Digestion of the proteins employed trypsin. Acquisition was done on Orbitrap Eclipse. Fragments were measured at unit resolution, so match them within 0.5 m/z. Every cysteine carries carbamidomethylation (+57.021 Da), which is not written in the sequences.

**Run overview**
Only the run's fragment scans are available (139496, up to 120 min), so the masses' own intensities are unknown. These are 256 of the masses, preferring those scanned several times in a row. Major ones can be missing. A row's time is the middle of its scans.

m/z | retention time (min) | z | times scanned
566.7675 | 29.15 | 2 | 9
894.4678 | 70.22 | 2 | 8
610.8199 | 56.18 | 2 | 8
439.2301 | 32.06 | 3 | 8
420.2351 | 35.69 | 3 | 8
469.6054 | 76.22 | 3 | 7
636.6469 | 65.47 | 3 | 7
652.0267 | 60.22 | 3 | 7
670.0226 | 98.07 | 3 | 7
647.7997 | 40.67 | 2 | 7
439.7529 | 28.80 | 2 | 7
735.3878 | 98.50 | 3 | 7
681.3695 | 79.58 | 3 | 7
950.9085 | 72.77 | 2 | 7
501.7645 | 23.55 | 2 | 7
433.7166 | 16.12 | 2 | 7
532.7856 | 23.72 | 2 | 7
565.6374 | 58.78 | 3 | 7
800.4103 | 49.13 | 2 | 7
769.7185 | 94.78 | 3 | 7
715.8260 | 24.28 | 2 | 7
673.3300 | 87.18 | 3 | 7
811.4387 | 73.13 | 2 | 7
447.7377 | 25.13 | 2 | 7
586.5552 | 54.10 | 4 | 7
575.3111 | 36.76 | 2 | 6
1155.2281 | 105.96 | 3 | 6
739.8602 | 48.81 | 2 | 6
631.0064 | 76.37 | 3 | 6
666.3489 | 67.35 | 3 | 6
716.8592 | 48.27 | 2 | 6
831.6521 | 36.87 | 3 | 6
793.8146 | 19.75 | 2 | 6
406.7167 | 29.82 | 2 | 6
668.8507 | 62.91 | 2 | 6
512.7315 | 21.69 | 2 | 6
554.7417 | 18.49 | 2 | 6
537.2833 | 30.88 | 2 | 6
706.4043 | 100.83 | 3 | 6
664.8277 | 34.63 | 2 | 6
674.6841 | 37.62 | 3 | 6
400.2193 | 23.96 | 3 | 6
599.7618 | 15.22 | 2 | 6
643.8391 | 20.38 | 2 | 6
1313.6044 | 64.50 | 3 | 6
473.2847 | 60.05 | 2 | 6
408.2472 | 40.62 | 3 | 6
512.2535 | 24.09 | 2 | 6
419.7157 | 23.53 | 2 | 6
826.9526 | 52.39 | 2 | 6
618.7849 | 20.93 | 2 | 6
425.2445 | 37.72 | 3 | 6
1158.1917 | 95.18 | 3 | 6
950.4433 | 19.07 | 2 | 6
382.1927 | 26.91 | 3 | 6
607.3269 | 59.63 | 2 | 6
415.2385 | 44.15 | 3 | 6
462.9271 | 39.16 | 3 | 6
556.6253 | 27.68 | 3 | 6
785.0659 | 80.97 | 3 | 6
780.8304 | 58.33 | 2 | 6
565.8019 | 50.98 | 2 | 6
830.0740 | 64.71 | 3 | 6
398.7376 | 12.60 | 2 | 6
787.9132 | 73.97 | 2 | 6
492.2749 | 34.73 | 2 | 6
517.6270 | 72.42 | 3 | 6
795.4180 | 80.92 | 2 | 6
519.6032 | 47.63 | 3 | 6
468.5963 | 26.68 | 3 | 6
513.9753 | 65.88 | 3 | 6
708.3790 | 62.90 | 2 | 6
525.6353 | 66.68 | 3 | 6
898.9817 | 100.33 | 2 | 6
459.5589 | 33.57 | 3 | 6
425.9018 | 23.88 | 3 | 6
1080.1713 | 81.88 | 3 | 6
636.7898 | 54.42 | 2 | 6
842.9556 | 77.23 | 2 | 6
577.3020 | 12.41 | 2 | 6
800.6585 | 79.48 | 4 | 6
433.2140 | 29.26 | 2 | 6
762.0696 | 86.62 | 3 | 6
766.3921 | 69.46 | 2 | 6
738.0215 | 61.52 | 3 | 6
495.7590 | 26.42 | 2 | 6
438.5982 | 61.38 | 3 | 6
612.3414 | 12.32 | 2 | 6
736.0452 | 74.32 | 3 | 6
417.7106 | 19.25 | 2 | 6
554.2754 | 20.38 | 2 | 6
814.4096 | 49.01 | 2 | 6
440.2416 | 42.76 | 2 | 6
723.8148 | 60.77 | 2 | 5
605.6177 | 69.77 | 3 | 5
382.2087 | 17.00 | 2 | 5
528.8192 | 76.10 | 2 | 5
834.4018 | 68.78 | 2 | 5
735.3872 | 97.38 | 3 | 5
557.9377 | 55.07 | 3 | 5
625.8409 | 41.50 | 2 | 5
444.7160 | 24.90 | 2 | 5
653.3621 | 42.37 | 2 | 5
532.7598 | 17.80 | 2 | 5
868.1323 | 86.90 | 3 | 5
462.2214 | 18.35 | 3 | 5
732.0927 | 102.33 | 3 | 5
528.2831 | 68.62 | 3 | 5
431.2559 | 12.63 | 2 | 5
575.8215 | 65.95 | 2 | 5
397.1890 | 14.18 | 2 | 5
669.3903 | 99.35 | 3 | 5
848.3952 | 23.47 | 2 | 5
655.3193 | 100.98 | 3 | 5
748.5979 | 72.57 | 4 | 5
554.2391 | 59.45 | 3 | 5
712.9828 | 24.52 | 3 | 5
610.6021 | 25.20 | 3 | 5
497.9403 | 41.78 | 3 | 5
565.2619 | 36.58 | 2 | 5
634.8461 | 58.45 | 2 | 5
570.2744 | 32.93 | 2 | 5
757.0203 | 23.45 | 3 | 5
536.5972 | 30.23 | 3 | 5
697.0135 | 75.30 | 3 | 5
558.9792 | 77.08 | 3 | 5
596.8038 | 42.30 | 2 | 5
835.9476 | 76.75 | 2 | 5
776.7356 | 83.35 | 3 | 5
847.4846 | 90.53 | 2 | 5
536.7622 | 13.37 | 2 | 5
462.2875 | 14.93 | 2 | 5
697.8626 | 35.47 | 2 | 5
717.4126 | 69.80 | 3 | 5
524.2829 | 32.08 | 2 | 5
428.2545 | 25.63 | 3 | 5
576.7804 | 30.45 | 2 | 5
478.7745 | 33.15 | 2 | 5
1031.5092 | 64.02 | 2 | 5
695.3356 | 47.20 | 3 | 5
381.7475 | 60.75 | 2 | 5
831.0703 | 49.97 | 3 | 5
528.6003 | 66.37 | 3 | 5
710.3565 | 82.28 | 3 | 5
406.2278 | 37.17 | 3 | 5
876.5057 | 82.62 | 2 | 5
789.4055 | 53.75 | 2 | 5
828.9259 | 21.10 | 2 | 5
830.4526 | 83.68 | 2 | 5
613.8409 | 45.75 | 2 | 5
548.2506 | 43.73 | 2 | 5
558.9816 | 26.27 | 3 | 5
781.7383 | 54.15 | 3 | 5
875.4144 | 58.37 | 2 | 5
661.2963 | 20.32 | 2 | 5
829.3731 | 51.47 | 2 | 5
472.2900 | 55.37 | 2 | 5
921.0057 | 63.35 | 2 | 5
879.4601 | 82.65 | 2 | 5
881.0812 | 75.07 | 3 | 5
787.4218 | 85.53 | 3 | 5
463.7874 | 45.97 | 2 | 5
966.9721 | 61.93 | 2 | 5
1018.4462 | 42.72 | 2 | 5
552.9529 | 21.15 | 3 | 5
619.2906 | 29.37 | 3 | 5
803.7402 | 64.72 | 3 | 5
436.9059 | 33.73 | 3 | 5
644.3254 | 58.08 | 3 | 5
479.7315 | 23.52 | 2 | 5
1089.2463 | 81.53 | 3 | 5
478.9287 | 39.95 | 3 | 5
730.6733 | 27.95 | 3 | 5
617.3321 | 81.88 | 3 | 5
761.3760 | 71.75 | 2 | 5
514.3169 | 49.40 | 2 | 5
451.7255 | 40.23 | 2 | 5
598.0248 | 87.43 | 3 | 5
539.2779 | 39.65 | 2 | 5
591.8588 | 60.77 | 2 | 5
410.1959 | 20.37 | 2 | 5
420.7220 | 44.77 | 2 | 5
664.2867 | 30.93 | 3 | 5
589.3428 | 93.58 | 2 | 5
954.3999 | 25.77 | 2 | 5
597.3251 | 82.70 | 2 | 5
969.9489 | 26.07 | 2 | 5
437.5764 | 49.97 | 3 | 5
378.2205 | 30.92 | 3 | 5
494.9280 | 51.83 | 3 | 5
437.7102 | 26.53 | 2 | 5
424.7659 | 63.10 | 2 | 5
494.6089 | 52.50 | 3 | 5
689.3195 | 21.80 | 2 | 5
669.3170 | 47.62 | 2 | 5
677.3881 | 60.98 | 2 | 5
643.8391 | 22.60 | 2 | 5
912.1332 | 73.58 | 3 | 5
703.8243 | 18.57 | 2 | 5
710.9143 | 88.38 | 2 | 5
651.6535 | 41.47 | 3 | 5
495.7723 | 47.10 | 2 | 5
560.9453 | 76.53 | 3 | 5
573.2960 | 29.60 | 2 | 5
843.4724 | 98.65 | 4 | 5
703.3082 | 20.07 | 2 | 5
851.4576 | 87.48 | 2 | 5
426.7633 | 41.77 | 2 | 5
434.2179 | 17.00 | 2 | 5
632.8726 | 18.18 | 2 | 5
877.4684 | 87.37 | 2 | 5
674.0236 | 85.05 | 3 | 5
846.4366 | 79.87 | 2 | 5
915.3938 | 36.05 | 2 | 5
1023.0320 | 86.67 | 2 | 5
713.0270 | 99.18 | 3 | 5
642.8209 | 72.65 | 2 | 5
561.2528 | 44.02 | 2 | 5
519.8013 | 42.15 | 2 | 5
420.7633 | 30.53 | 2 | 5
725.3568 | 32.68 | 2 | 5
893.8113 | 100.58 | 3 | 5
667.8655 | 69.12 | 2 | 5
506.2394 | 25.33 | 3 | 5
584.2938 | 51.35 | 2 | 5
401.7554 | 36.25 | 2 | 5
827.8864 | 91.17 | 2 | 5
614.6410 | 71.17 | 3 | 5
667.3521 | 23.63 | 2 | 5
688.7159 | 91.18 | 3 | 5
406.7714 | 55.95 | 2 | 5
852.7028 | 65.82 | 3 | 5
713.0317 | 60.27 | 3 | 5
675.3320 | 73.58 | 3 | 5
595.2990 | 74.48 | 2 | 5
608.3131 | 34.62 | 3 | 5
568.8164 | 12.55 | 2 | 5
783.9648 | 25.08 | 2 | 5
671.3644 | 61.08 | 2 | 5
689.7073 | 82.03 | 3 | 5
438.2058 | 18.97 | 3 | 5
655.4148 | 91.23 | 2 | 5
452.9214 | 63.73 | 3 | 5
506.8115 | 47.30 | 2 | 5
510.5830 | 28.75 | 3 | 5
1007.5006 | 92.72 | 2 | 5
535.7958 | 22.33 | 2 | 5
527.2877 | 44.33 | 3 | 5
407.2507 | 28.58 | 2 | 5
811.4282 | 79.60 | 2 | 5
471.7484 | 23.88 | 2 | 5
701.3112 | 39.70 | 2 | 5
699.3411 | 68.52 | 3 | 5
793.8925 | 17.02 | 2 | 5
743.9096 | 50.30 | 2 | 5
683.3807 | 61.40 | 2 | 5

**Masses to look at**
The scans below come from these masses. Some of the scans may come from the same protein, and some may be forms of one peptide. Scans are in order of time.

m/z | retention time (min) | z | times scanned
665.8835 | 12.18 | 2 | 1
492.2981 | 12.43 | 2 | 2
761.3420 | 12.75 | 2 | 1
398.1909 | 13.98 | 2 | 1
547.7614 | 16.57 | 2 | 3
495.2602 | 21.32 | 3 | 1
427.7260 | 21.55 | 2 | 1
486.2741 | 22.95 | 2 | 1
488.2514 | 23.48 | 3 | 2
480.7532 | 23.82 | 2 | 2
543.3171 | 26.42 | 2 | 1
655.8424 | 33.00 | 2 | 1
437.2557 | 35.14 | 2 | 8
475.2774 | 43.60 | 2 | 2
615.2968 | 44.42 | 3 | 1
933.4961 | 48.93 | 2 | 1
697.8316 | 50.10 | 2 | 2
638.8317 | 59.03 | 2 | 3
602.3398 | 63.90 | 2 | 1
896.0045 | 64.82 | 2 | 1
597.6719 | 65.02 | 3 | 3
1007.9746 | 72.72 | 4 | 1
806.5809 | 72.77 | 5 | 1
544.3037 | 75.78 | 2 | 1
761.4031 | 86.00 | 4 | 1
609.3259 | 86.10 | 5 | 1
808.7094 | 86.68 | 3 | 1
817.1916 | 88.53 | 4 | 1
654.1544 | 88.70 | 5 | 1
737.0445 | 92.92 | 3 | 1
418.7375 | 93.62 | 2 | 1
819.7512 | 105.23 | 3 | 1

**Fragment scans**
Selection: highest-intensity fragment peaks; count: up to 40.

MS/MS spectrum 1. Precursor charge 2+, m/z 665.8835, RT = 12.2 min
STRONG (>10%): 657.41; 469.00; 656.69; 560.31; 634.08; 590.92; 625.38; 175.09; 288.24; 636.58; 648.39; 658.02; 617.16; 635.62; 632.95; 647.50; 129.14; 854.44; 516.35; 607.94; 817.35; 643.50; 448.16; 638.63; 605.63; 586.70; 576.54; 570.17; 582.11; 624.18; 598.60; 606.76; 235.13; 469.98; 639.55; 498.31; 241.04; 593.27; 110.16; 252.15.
Interpretation: unidentified

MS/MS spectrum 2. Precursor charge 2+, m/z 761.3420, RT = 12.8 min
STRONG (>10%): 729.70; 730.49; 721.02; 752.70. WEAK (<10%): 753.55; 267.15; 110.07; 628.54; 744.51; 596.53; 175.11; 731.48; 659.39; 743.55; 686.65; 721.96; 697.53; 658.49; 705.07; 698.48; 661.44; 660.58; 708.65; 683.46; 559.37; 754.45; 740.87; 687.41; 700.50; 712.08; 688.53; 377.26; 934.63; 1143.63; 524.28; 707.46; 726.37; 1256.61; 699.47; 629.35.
Interpretation: HEQEYM(ox)EVRER
Confidence: 90%
Annotation: 175.11 -> y1+, 559.37 -> y4+, 628.54 -> y9++, 267.15 -> b2+, 524.28 -> b4+, 659.39 -> a5+, 752.70 -> precursor-H2O++

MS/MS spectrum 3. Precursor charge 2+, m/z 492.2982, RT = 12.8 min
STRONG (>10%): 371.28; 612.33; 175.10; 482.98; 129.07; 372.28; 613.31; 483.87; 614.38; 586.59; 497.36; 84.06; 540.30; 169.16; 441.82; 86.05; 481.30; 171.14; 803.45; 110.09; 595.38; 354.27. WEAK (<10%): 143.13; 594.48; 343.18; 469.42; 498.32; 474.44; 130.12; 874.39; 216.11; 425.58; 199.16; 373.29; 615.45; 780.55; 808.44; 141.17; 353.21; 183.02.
Interpretation: LLSGLEVPR
Confidence: 25%
Annotation: 175.10 -> y1+, 199.16 -> a2+, 343.18 -> a4+, 371.28 -> y3+ or b4+, 595.38 -> b6-H2O+ or y5-H2O+, 613.31 -> y5+ or b6+, 482.98 -> precursor-H2O++

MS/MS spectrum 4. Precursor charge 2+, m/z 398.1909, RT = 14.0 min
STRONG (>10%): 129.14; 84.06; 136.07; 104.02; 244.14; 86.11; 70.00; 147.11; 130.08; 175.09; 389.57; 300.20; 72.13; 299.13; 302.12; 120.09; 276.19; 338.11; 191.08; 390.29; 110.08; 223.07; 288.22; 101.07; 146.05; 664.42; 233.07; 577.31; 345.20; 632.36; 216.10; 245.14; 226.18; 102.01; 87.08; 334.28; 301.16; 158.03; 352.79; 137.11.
Interpretation: MSTMTPK
Confidence: 90%
Annotation: 147.11 -> y1+, 244.14 -> y2+, 345.20 -> y3+, 577.31 -> y5+, 664.42 -> y6+, 129.14 -> y1-H2O+, 226.18 -> y2-H2O+, 302.12 -> b3-H2O+, 191.08 -> a2+, 389.57 -> precursor-H2O++, 70.00 -> Imm-P

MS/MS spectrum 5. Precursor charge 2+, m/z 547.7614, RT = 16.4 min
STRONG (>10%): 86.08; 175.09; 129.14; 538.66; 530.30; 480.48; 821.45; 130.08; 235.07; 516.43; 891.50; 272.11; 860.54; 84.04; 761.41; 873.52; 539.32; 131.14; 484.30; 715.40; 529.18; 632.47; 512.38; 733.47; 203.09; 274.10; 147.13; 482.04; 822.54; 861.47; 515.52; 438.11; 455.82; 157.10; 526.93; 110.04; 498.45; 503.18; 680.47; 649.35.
Interpretation: SM(ox)VEEGTGLR
Confidence: 90%
Annotation: 175.09 -> y1+, 503.18 -> y5+, 632.47 -> y6+, 761.41 -> y7+, 860.54 -> y8+, 235.07 -> b2+, 649.35 -> b6+, 157.10 -> y1-H2O+, 538.66 -> precursor-H2O++, 86.08 -> Imm-L/I, 861.47 -> y8+ iso1

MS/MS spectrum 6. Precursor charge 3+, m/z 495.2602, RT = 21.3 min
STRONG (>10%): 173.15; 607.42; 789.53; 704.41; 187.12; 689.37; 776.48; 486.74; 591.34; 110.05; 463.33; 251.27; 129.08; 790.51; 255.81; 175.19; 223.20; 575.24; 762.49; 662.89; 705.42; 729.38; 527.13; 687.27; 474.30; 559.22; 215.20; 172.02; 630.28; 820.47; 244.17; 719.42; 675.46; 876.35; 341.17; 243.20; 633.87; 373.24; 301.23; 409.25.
Interpretation: HLPSTEPDPHVVR
Confidence: 65%
Annotation: 175.19 -> y1+, 373.24 -> y3+, 255.81 -> y4++, 607.42 -> y5+, 251.27 -> b2+, 762.49 -> b7+, 223.20 -> a2+, 110.05 -> Imm-H

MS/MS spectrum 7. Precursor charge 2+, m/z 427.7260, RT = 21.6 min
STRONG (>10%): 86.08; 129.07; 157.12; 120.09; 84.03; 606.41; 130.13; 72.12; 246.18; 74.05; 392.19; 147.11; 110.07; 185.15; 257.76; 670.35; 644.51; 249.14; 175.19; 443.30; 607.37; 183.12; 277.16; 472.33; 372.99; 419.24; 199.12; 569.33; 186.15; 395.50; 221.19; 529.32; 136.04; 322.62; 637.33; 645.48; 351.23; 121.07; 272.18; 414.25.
Interpretation: AITAM(ox)GFK
Confidence: 95%
Annotation: 147.11 -> y1+, 351.23 -> y3+, 569.33 -> y5+, 670.35 -> y6+, 392.19 -> y7++, 185.15 -> b2+, 129.07 -> y1-H2O+, 277.16 -> y2-NH3+, 157.12 -> a2+, 86.08 -> Imm-L/I, 120.09 -> Imm-F

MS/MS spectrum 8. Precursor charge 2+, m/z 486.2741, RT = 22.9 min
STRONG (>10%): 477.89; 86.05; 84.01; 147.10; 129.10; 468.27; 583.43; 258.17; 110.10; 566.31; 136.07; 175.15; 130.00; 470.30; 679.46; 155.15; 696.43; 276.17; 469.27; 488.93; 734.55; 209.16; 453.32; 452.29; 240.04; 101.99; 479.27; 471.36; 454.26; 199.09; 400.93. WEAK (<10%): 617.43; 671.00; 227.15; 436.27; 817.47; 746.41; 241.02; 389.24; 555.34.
Interpretation: KEEPVLEK
Confidence: 65%
Annotation: 147.10 -> y1+, 276.17 -> y2+, 389.24 -> y3+, 258.17 -> b2+, 583.43 -> b5+, 696.43 -> b6+, 129.10 -> y1-H2O+, 470.30 -> y4-H2O+, 566.31 -> b5-NH3+, 679.46 -> b6-NH3+, 555.34 -> a5+, 86.05 -> Imm-L/I

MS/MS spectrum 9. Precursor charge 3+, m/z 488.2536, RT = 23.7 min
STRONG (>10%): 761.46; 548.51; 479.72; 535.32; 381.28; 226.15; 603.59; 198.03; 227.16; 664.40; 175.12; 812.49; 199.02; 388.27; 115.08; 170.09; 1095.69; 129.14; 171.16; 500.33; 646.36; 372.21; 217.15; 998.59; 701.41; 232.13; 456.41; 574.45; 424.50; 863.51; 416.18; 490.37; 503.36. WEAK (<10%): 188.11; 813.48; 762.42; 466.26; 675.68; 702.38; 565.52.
Interpretation: AAPQPSVSCVYKR
Confidence: 99%
Annotation: 175.12 -> y1+, 466.26 -> y3+, 565.52 -> y4+, 812.49 -> y6+, 456.41 -> y7++, 998.59 -> y8+, 1095.69 -> y9+, 548.51 -> y9++, 603.59 -> y10-H2O++, 490.37 -> b10-H2O++, 115.08 -> a2+, 813.48 -> y6+ iso1

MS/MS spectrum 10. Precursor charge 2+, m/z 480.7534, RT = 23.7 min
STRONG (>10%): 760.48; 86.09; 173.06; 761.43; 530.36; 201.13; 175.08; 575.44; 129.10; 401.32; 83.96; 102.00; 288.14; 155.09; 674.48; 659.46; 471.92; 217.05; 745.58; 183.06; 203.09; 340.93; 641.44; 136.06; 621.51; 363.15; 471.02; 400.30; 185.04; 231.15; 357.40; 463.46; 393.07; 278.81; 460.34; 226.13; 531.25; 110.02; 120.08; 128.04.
Interpretation: AETEELIR
Confidence: 95%
Annotation: 175.08 -> y1+, 288.14 -> y2+, 401.32 -> y3+, 530.36 -> y4+, 659.46 -> y5+, 760.48 -> y6+, 201.13 -> b2+, 641.44 -> y5-H2O+, 183.06 -> b2-H2O+, 173.06 -> a2+, 471.92 -> precursor-H2O++, 86.09 -> Imm-L/I, 531.25 -> y4+ iso1, 761.43 -> y6+ iso1

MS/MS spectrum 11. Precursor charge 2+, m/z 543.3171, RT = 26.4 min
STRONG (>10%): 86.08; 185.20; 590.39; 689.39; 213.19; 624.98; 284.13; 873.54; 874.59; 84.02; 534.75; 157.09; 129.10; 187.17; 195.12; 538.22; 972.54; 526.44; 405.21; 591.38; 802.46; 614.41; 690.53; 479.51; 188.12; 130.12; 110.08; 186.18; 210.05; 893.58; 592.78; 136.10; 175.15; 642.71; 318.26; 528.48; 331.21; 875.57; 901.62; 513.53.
Interpretation: IVALVGQSGGGK
Confidence: 95%
Annotation: 318.26 -> y4+, 405.21 -> y5+, 590.39 -> y7+, 689.39 -> y8+, 802.46 -> y9+, 873.54 -> y10+, 972.54 -> y11+, 213.19 -> b2+, 284.13 -> b3+, 129.10 -> y1-H2O+, 187.17 -> y2-NH3+, 195.12 -> b2-H2O+, 185.20 -> a2+, 534.75 -> precursor-H2O++, 591.38 -> y7+ iso1, 690.53 -> y8+ iso1

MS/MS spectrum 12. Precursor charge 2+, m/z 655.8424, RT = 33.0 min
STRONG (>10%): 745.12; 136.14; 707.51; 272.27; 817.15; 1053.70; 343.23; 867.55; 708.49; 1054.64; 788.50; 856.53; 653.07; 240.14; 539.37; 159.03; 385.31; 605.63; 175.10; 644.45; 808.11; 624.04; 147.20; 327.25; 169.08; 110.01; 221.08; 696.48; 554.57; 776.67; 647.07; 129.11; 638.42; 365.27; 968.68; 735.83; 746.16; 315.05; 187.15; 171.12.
Interpretation: ASVGECPAPVPVK
Confidence: 99%
Annotation: 147.20 -> y1+, 343.23 -> y3+, 539.37 -> y5+, 707.51 -> y7+, 867.55 -> y8+, 1053.70 -> y10+, 159.03 -> b2+, 129.11 -> y1-H2O+, 240.14 -> b3-H2O+, 647.07 -> precursor-H2O++, 708.49 -> y7+ iso1, 1054.64 -> y10+ iso1

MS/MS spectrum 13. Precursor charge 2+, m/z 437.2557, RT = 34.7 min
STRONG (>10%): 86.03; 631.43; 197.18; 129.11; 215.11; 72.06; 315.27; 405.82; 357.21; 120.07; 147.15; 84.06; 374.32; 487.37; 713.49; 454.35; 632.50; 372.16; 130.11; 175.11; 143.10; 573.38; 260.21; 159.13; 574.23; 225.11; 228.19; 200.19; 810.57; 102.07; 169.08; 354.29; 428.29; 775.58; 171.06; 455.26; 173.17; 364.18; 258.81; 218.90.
Interpretation: EIGSINLK
Confidence: 98%
Annotation: 147.15 -> y1+, 260.21 -> y2+, 374.32 -> y3+, 487.37 -> y4+, 631.43 -> y6+, 129.11 -> y1-H2O+, 357.21 -> y3-NH3+, 225.11 -> b2-H2O+, 102.07 -> a1+, 215.11 -> a2+, 428.29 -> precursor-H2O++, 86.03 -> Imm-L/I, 632.50 -> y6+ iso1

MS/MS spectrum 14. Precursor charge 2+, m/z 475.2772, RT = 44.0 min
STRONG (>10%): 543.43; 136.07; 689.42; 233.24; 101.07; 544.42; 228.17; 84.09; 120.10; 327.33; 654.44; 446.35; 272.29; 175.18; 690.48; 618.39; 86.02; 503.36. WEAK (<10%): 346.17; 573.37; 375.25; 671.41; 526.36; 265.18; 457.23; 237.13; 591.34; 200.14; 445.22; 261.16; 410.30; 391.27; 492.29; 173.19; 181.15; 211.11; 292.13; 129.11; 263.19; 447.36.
Interpretation: KVLYNANK
Confidence: 45%
Competing matches: QVYLATVR [5%]
Annotation for the leading candidate: 261.16 -> y2+, 446.35 -> y4+, 228.17 -> b2+, 618.39 -> b5+, 689.42 -> b6+, 129.11 -> y1-H2O+, 591.34 -> y5-H2O+, 211.11 -> b2-NH3+, 671.41 -> b6-H2O+, 101.07 -> a1+, 200.14 -> a2+, 86.02 -> Imm-L/I, 136.07 -> Imm-Y, 447.36 -> y4+ iso1, 690.48 -> b6+ iso1

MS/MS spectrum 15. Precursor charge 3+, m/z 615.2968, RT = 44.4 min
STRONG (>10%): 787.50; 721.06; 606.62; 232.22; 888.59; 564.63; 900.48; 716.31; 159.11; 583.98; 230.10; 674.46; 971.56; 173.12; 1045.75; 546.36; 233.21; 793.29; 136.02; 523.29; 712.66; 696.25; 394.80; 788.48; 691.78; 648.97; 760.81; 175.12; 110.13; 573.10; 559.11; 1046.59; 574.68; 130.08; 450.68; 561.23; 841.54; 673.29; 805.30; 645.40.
Interpretation: AQGM(ox)PESGVALAEGFHAR
Confidence: 90%
Annotation: 175.12 -> y1+, 716.31 -> y6+, 787.50 -> y7+, 900.48 -> y8+, 450.68 -> y8++, 971.56 -> y9+, 721.06 -> y14++, 648.97 -> b14-H2O++, 564.63 -> y11++ or b12++, 110.13 -> Imm-H, 788.48 -> y7+ iso1

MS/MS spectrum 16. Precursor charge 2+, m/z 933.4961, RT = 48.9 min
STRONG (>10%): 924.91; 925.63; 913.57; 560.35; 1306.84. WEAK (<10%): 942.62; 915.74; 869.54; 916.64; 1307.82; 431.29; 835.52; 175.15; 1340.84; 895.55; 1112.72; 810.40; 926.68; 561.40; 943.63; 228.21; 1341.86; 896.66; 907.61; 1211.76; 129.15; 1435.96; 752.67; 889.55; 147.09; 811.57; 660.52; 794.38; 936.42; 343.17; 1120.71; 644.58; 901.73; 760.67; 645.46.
Interpretation: QRELQVGIPVADEAGQR
Confidence: 99%
Annotation: 175.15 -> y1+, 431.29 -> y4+, 560.35 -> y5+, 942.62 -> y9+, 1112.72 -> y11+, 1211.76 -> y12+, 869.54 -> y16++, 811.57 -> b7+, 1120.71 -> b10+, 1306.84 -> b12+, 794.38 -> b7-NH3+, 907.61 -> b8-NH3+, 924.91 -> precursor-H2O++, 561.40 -> y5+ iso1, 943.63 -> y9+ iso1, 1307.82 -> b12+ iso1

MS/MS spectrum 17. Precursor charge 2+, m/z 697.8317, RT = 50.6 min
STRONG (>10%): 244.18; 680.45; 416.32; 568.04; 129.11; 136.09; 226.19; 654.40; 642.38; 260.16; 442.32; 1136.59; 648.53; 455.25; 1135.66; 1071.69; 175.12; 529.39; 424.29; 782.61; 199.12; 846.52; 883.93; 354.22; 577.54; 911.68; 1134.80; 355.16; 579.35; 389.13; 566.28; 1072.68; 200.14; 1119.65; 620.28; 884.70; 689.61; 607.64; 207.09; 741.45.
Interpretation: VCCEGM(ox)LIQLR
Confidence: 85%
Annotation: 175.12 -> y1+, 416.32 -> y3+, 529.39 -> y4+, 642.38 -> y5+, 846.52 -> y7+, 1135.66 -> y9+, 648.53 -> y10++, 260.16 -> b2+

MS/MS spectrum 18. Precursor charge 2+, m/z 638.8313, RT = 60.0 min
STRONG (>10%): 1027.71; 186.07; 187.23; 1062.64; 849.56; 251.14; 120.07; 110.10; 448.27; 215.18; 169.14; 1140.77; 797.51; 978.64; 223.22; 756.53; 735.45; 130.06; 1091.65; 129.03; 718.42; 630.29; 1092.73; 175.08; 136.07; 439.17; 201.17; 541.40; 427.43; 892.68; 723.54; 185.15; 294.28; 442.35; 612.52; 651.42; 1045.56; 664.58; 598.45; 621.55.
Interpretation: GQLENAEQLFK
Confidence: 98%
Annotation: 294.28 -> y2+, 664.58 -> y5+, 735.45 -> y6+, 849.56 -> y7+, 978.64 -> y8+, 1091.65 -> y9+, 186.07 -> b2+, 169.14 -> b2-NH3+, 630.29 -> precursor-H2O++, 120.07 -> Imm-F

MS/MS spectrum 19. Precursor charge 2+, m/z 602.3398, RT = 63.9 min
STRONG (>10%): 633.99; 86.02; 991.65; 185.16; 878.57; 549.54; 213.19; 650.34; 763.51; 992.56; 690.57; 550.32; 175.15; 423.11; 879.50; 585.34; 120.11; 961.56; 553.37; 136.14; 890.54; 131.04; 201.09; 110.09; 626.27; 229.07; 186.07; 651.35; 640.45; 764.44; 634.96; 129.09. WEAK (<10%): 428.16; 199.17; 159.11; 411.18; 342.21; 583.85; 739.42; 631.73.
Interpretation: VILDLTPNYR
Confidence: 95%
Annotation: 175.15 -> y1+, 549.54 -> y4+, 650.34 -> y5+, 763.51 -> y6+, 878.57 -> y7+, 991.65 -> y8+, 213.19 -> b2+, 185.16 -> a2+, 86.02 -> Imm-L/I, 136.14 -> Imm-Y, 651.35 -> y5+ iso1, 764.44 -> y6+ iso1, 879.50 -> y7+ iso1, 992.56 -> y8+ iso1

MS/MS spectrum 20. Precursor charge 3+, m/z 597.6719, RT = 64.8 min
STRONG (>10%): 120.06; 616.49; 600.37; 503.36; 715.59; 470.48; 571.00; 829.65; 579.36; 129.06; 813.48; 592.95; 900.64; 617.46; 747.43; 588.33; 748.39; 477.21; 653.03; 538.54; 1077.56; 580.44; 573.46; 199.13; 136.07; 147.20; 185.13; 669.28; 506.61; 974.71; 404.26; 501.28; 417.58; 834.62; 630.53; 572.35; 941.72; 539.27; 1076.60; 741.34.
Interpretation: KLGSDVFSQNVIVGTVK
Confidence: 99%
Annotation: 147.20 -> y1+, 404.26 -> y4+, 503.36 -> y5+, 616.49 -> y6+, 715.59 -> y7+, 829.65 -> y8+, 501.28 -> b5+, 600.37 -> b6+, 747.43 -> b7+, 834.62 -> b8+, 417.58 -> b8++, 1076.60 -> b10+, 588.33 -> b11++, 129.06 -> y1-H2O+, 470.48 -> y9-H2O++, 579.36 -> b11-H2O++, 572.35 -> a6+, 120.06 -> Imm-F, 617.46 -> y6+ iso1

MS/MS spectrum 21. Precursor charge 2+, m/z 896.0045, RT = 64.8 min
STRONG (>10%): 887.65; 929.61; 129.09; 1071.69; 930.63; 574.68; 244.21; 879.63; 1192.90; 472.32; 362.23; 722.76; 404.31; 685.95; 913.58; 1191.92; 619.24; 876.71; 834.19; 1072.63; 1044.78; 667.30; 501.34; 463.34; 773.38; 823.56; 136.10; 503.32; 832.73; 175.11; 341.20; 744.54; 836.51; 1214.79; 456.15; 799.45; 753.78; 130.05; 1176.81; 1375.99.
Same neutral mass as scan 20, at another charge and at about the same time. The peaks in common include scan 20's b5+, y4+ and y5+.
Interpretation: KLGSDVFSQNVIVGTVK
Confidence: 99%
Annotation: 404.31 -> y4+, 503.32 -> y5+, 1044.78 -> y10+, 1191.92 -> y11+, 501.34 -> b5+, 129.09 -> y1-H2O+

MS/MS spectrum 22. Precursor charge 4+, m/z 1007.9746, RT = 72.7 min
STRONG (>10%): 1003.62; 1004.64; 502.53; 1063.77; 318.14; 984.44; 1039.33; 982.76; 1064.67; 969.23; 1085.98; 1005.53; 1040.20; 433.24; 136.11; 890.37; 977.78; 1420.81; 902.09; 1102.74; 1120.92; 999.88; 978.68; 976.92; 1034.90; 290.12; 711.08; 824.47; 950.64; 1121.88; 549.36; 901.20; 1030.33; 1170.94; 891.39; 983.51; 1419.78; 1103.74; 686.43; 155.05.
Interpretation: EFSHM(ox)LSRPVPGYEPGYIPGYDTPGYVPGYHGPGYR
Confidence: 90%
Annotation: 549.36 -> y5+, 686.43 -> y6+, 1003.62 -> y9+, 502.53 -> y9++, 1102.74 -> y10+, 1419.78 -> y13+, 901.20 -> b16++, 982.76 -> b17++, 1039.33 -> b18++, 1030.33 -> b18-H2O++, 136.11 -> Imm-Y, 1103.74 -> y10+ iso1

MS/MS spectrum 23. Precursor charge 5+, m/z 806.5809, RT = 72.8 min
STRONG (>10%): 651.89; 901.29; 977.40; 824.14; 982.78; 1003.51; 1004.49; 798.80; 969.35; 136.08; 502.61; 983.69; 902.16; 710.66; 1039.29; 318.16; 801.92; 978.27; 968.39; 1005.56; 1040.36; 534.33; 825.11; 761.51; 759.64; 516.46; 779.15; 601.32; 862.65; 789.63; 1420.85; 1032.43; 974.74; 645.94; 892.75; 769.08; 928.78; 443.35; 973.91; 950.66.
Same neutral mass as scan 22, in a different charge state and at about the same time. Recurring here: that scan's b16++, b17++, b18++ and y9+.
Interpretation: EFSHM(ox)LSRPVPGYEPGYIPGYDTPGYVPGYHGPGYR
Confidence: 90%
Annotation: 1003.51 -> y9+, 710.66 -> y13++, 928.78 -> y17++, 977.40 -> y18++, 651.89 -> y18+++, 892.75 -> y24+++, 759.64 -> b13++, 824.14 -> b14++, 901.29 -> b16++, 982.78 -> b17++, 1039.29 -> b18++, 798.80 -> b21+++, 502.61 -> b8++ or y9++, 968.39 -> y18-H2O++ or y18-NH3++, 136.08 -> Imm-Y

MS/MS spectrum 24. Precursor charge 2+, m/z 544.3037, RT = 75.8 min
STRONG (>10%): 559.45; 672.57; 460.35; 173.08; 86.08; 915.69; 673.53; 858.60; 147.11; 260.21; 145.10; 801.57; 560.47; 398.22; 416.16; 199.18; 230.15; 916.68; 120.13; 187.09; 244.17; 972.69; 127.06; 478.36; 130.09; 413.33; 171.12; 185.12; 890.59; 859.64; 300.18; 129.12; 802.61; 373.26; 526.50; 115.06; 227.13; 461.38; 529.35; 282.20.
Interpretation: DIAKTVSPEK
Confidence: 99%
Annotation: 147.11 -> y1+, 373.26 -> y3+, 460.35 -> y4+, 559.45 -> y5+, 972.69 -> y9+, 300.18 -> b3+, 529.35 -> b5+, 129.12 -> y1-H2O+, 130.09 -> y1-NH3+, 282.20 -> b3-H2O+, 86.08 -> Imm-L/I, 461.38 -> y4+ iso1, 560.47 -> y5+ iso1

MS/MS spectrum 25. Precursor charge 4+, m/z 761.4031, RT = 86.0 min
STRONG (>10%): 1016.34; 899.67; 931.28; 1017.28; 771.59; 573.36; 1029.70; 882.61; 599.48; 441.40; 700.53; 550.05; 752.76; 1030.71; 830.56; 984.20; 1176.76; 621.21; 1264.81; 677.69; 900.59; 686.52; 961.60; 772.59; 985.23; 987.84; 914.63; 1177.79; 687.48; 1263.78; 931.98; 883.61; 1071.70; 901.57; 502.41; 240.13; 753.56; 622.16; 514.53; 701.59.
Interpretation: M(ox)HITDM(ox)KLPHLPGLEDLGIQATPLELK
Confidence: 90%
Annotation: 502.41 -> y4+, 599.48 -> y5+, 700.53 -> y6+, 771.59 -> y7+, 899.67 -> y8+, 752.76 -> b13++, 931.28 -> b16++, 621.21 -> b16+++, 987.84 -> b17++, 1016.34 -> b18++, 1263.78 -> y23-H2O++, 1071.70 -> a9+, 882.61 -> y24+++ or y8-NH3+, 701.59 -> y6+ iso1, 772.59 -> y7+ iso1, 900.59 -> y8+ iso1

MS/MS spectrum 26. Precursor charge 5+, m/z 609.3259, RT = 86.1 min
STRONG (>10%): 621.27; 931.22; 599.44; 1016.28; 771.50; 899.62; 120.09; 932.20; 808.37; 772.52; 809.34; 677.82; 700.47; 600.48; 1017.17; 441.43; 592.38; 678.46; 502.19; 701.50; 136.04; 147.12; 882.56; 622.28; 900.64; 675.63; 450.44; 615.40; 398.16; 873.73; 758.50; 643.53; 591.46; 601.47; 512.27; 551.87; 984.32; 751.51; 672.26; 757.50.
Same neutral mass as scan 25, in a different charge state and at about the same time. Shared peaks include scan 25's b16++, b16+++, b18++, y5+, y6+, y7+ and y8+.
Interpretation: M(ox)HITDM(ox)KLPHLPGLEDLGIQATPLELK
Confidence: 90%
Annotation: 147.12 -> y1+, 599.44 -> y5+, 700.47 -> y6+, 771.50 -> y7+, 899.62 -> y8+, 450.44 -> y8++, 398.16 -> b3+, 873.73 -> b15++, 931.22 -> b16++, 621.27 -> b16+++, 1016.28 -> b18++, 677.82 -> b18+++, 120.09 -> a1+, 882.56 -> y8-NH3+ or y24+++, 600.48 -> y5+ iso1, 900.64 -> y8+ iso1

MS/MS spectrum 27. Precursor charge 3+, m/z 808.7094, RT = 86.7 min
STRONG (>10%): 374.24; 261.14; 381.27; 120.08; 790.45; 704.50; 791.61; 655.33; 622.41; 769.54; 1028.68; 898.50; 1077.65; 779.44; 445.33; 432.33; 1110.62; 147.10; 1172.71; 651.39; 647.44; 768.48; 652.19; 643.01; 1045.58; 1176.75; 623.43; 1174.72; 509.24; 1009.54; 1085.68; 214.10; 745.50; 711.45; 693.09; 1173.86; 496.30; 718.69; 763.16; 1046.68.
Interpretation: FM(ox)ENLQTEIQEM(ox)EFLQFSK
Confidence: 99%
Annotation: 147.10 -> y1+, 381.27 -> y3+, 509.24 -> y4+, 622.41 -> y5+, 769.54 -> y6+, 898.50 -> y7+, 1045.58 -> y8+, 1174.72 -> y9+, 651.39 -> b5+, 779.44 -> b6+, 1009.54 -> b8+, 120.08 -> Imm-F

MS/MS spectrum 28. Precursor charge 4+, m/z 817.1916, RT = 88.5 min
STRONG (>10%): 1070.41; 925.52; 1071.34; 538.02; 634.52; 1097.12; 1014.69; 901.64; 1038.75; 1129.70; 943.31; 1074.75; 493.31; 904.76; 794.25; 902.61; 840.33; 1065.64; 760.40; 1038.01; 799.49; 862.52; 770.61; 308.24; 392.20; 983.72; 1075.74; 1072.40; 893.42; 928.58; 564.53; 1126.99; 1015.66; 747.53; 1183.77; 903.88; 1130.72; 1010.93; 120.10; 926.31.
Interpretation: AVHANPPTLLLPVAHM(ox)LEVGDPDDLAFLRK
Confidence: 90%
Annotation: 634.52 -> y5+, 747.53 -> y6+, 862.52 -> y7+, 1074.75 -> y9+, 538.02 -> y9++, 1070.41 -> y19++, 1126.99 -> y20++, 925.52 -> y25+++, 308.24 -> b3+, 493.31 -> b5+, 901.64 -> b9+, 1014.69 -> b10+, 564.53 -> b11++, 840.33 -> b16++, 1010.93 -> b19++, 120.10 -> Imm-F, 902.61 -> b9+ iso1, 1015.66 -> b10+ iso1, 1075.74 -> y9+ iso1

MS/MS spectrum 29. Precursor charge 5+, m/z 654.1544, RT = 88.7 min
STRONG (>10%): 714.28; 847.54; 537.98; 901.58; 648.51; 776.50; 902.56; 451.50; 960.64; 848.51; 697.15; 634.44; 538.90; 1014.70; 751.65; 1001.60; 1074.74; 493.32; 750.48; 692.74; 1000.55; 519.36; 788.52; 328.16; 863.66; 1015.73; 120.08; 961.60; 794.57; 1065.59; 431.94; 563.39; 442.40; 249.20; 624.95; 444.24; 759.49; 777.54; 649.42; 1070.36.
Interpretation: AVHANPPTLLLPVAHM(ox)LEVGDPDDLAFLRK selected as M+1
Confidence: 99%
Annotation: 563.39 -> y4+, 634.44 -> y5+, 431.94 -> y7++, 1074.74 -> y9+, 537.98 -> y9++, 794.57 -> y14++, 624.95 -> y16+++, 648.51 -> y17+++, 1070.36 -> y19++, 751.65 -> y20+++, 493.32 -> b5+, 788.52 -> b8+, 901.58 -> b9+, 451.50 -> b9++, 1014.70 -> b10+, 960.64 -> y8-NH3+, 1001.60 -> b19-H2O++, 120.08 -> Imm-F, 902.56 -> b9+ iso1, 961.60 -> y8-NH3+ iso1, 1015.73 -> b10+ iso1

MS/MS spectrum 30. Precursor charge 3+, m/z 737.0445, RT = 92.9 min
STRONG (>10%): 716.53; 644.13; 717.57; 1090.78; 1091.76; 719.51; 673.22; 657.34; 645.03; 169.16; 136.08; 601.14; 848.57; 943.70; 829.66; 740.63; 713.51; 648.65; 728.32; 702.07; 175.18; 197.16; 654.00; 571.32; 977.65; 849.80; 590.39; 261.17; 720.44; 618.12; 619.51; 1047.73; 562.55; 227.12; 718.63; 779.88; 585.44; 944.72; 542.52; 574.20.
Interpretation: NM(ox)INTEEGITLENSFVLLR
Confidence: 90%
Annotation: 175.18 -> y1+, 848.57 -> y7+, 977.65 -> y8+, 1090.78 -> y9+, 590.39 -> b5+, 719.51 -> b6+, 720.44 -> b6+ iso1, 1091.76 -> y9+ iso1

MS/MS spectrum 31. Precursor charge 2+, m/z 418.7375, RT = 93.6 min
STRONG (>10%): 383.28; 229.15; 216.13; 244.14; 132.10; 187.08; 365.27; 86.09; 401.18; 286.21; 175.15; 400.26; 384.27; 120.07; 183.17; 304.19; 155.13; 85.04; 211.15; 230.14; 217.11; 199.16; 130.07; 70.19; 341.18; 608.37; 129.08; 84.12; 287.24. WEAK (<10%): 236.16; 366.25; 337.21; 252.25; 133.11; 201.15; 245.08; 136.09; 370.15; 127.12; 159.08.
Interpretation: GWPLPGPL
Confidence: 99%
Annotation: 132.10 -> y1+, 229.15 -> y2+, 286.21 -> y3+, 383.28 -> y4+, 244.14 -> b2+, 341.18 -> b3+, 608.37 -> b6+, 211.15 -> y2-H2O+, 216.13 -> a2+, 70.19 -> Imm-P, 86.09 -> Imm-L/I, 159.08 -> Imm-W, 384.27 -> y4+ iso1

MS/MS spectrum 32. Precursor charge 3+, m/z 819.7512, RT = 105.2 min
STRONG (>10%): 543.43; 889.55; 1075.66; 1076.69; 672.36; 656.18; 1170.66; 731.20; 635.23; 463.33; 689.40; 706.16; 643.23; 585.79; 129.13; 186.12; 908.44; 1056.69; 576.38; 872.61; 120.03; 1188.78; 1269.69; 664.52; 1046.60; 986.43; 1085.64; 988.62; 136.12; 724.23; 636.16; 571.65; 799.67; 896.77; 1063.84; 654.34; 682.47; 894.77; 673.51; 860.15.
Interpretation: LAPAN(deam)GM(ox)PTGENVISVAELINAMK
Confidence: 65%
Annotation: 463.33 -> y4+, 576.38 -> y5+, 689.40 -> y6+, 889.55 -> y8+, 988.62 -> y9+, 1075.66 -> y10+, 1188.78 -> y11+, 672.36 -> b7+, 1056.69 -> b11+, 1170.66 -> b12+, 585.79 -> b12++, 1269.69 -> b13+, 635.23 -> b13++, 129.13 -> y1-H2O+, 872.61 -> y8-NH3+, 654.34 -> b7-H2O+, 673.51 -> b7+ iso1, 1076.69 -> y10+ iso1

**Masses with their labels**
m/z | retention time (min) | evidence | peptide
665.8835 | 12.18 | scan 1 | unknown
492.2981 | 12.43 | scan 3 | LLSGLEVPR (only a guess)
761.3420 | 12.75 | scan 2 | HEQEYM(ox)EVRER
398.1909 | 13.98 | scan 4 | MSTMTPK
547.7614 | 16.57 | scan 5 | SM(ox)VEEGTGLR
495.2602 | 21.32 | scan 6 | HLPSTEPDPHVVR (uncertain)
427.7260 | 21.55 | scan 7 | AITAM(ox)GFK
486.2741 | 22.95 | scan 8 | KEEPVLEK (uncertain)
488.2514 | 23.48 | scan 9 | AAPQPSVSCVYKR
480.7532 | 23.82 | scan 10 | AETEELIR
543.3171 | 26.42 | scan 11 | IVALVGQSGGGK
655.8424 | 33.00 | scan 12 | ASVGECPAPVPVK
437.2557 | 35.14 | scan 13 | EIGSINLK
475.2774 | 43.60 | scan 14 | KVLYNANK (only a guess)
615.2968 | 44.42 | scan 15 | AQGM(ox)PESGVALAEGFHAR
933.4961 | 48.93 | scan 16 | QRELQVGIPVADEAGQR
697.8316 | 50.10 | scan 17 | VCCEGM(ox)LIQLR
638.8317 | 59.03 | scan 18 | GQLENAEQLFK
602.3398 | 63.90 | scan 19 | VILDLTPNYR
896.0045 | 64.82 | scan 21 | KLGSDVFSQNVIVGTVK
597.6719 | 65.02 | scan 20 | KLGSDVFSQNVIVGTVK
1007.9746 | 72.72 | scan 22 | EFSHM(ox)LSRPVPGYEPGYIPGYDTPGYVPGYHGPGYR
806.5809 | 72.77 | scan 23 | EFSHM(ox)LSRPVPGYEPGYIPGYDTPGYVPGYHGPGYR
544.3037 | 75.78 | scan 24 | DIAKTVSPEK
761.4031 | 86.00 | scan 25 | M(ox)HITDM(ox)KLPHLPGLEDLGIQATPLELK
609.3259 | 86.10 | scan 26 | M(ox)HITDM(ox)KLPHLPGLEDLGIQATPLELK
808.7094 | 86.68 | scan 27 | FM(ox)ENLQTEIQEM(ox)EFLQFSK
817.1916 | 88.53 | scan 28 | AVHANPPTLLLPVAHM(ox)LEVGDPDDLAFLRK
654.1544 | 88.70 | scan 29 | AVHANPPTLLLPVAHM(ox)LEVGDPDDLAFLRK selected as M+1
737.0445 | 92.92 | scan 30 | NM(ox)INTEEGITLENSFVLLR
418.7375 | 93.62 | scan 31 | GWPLPGPL
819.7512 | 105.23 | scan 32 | LAPAN(deam)GM(ox)PTGENVISVAELINAMK (uncertain)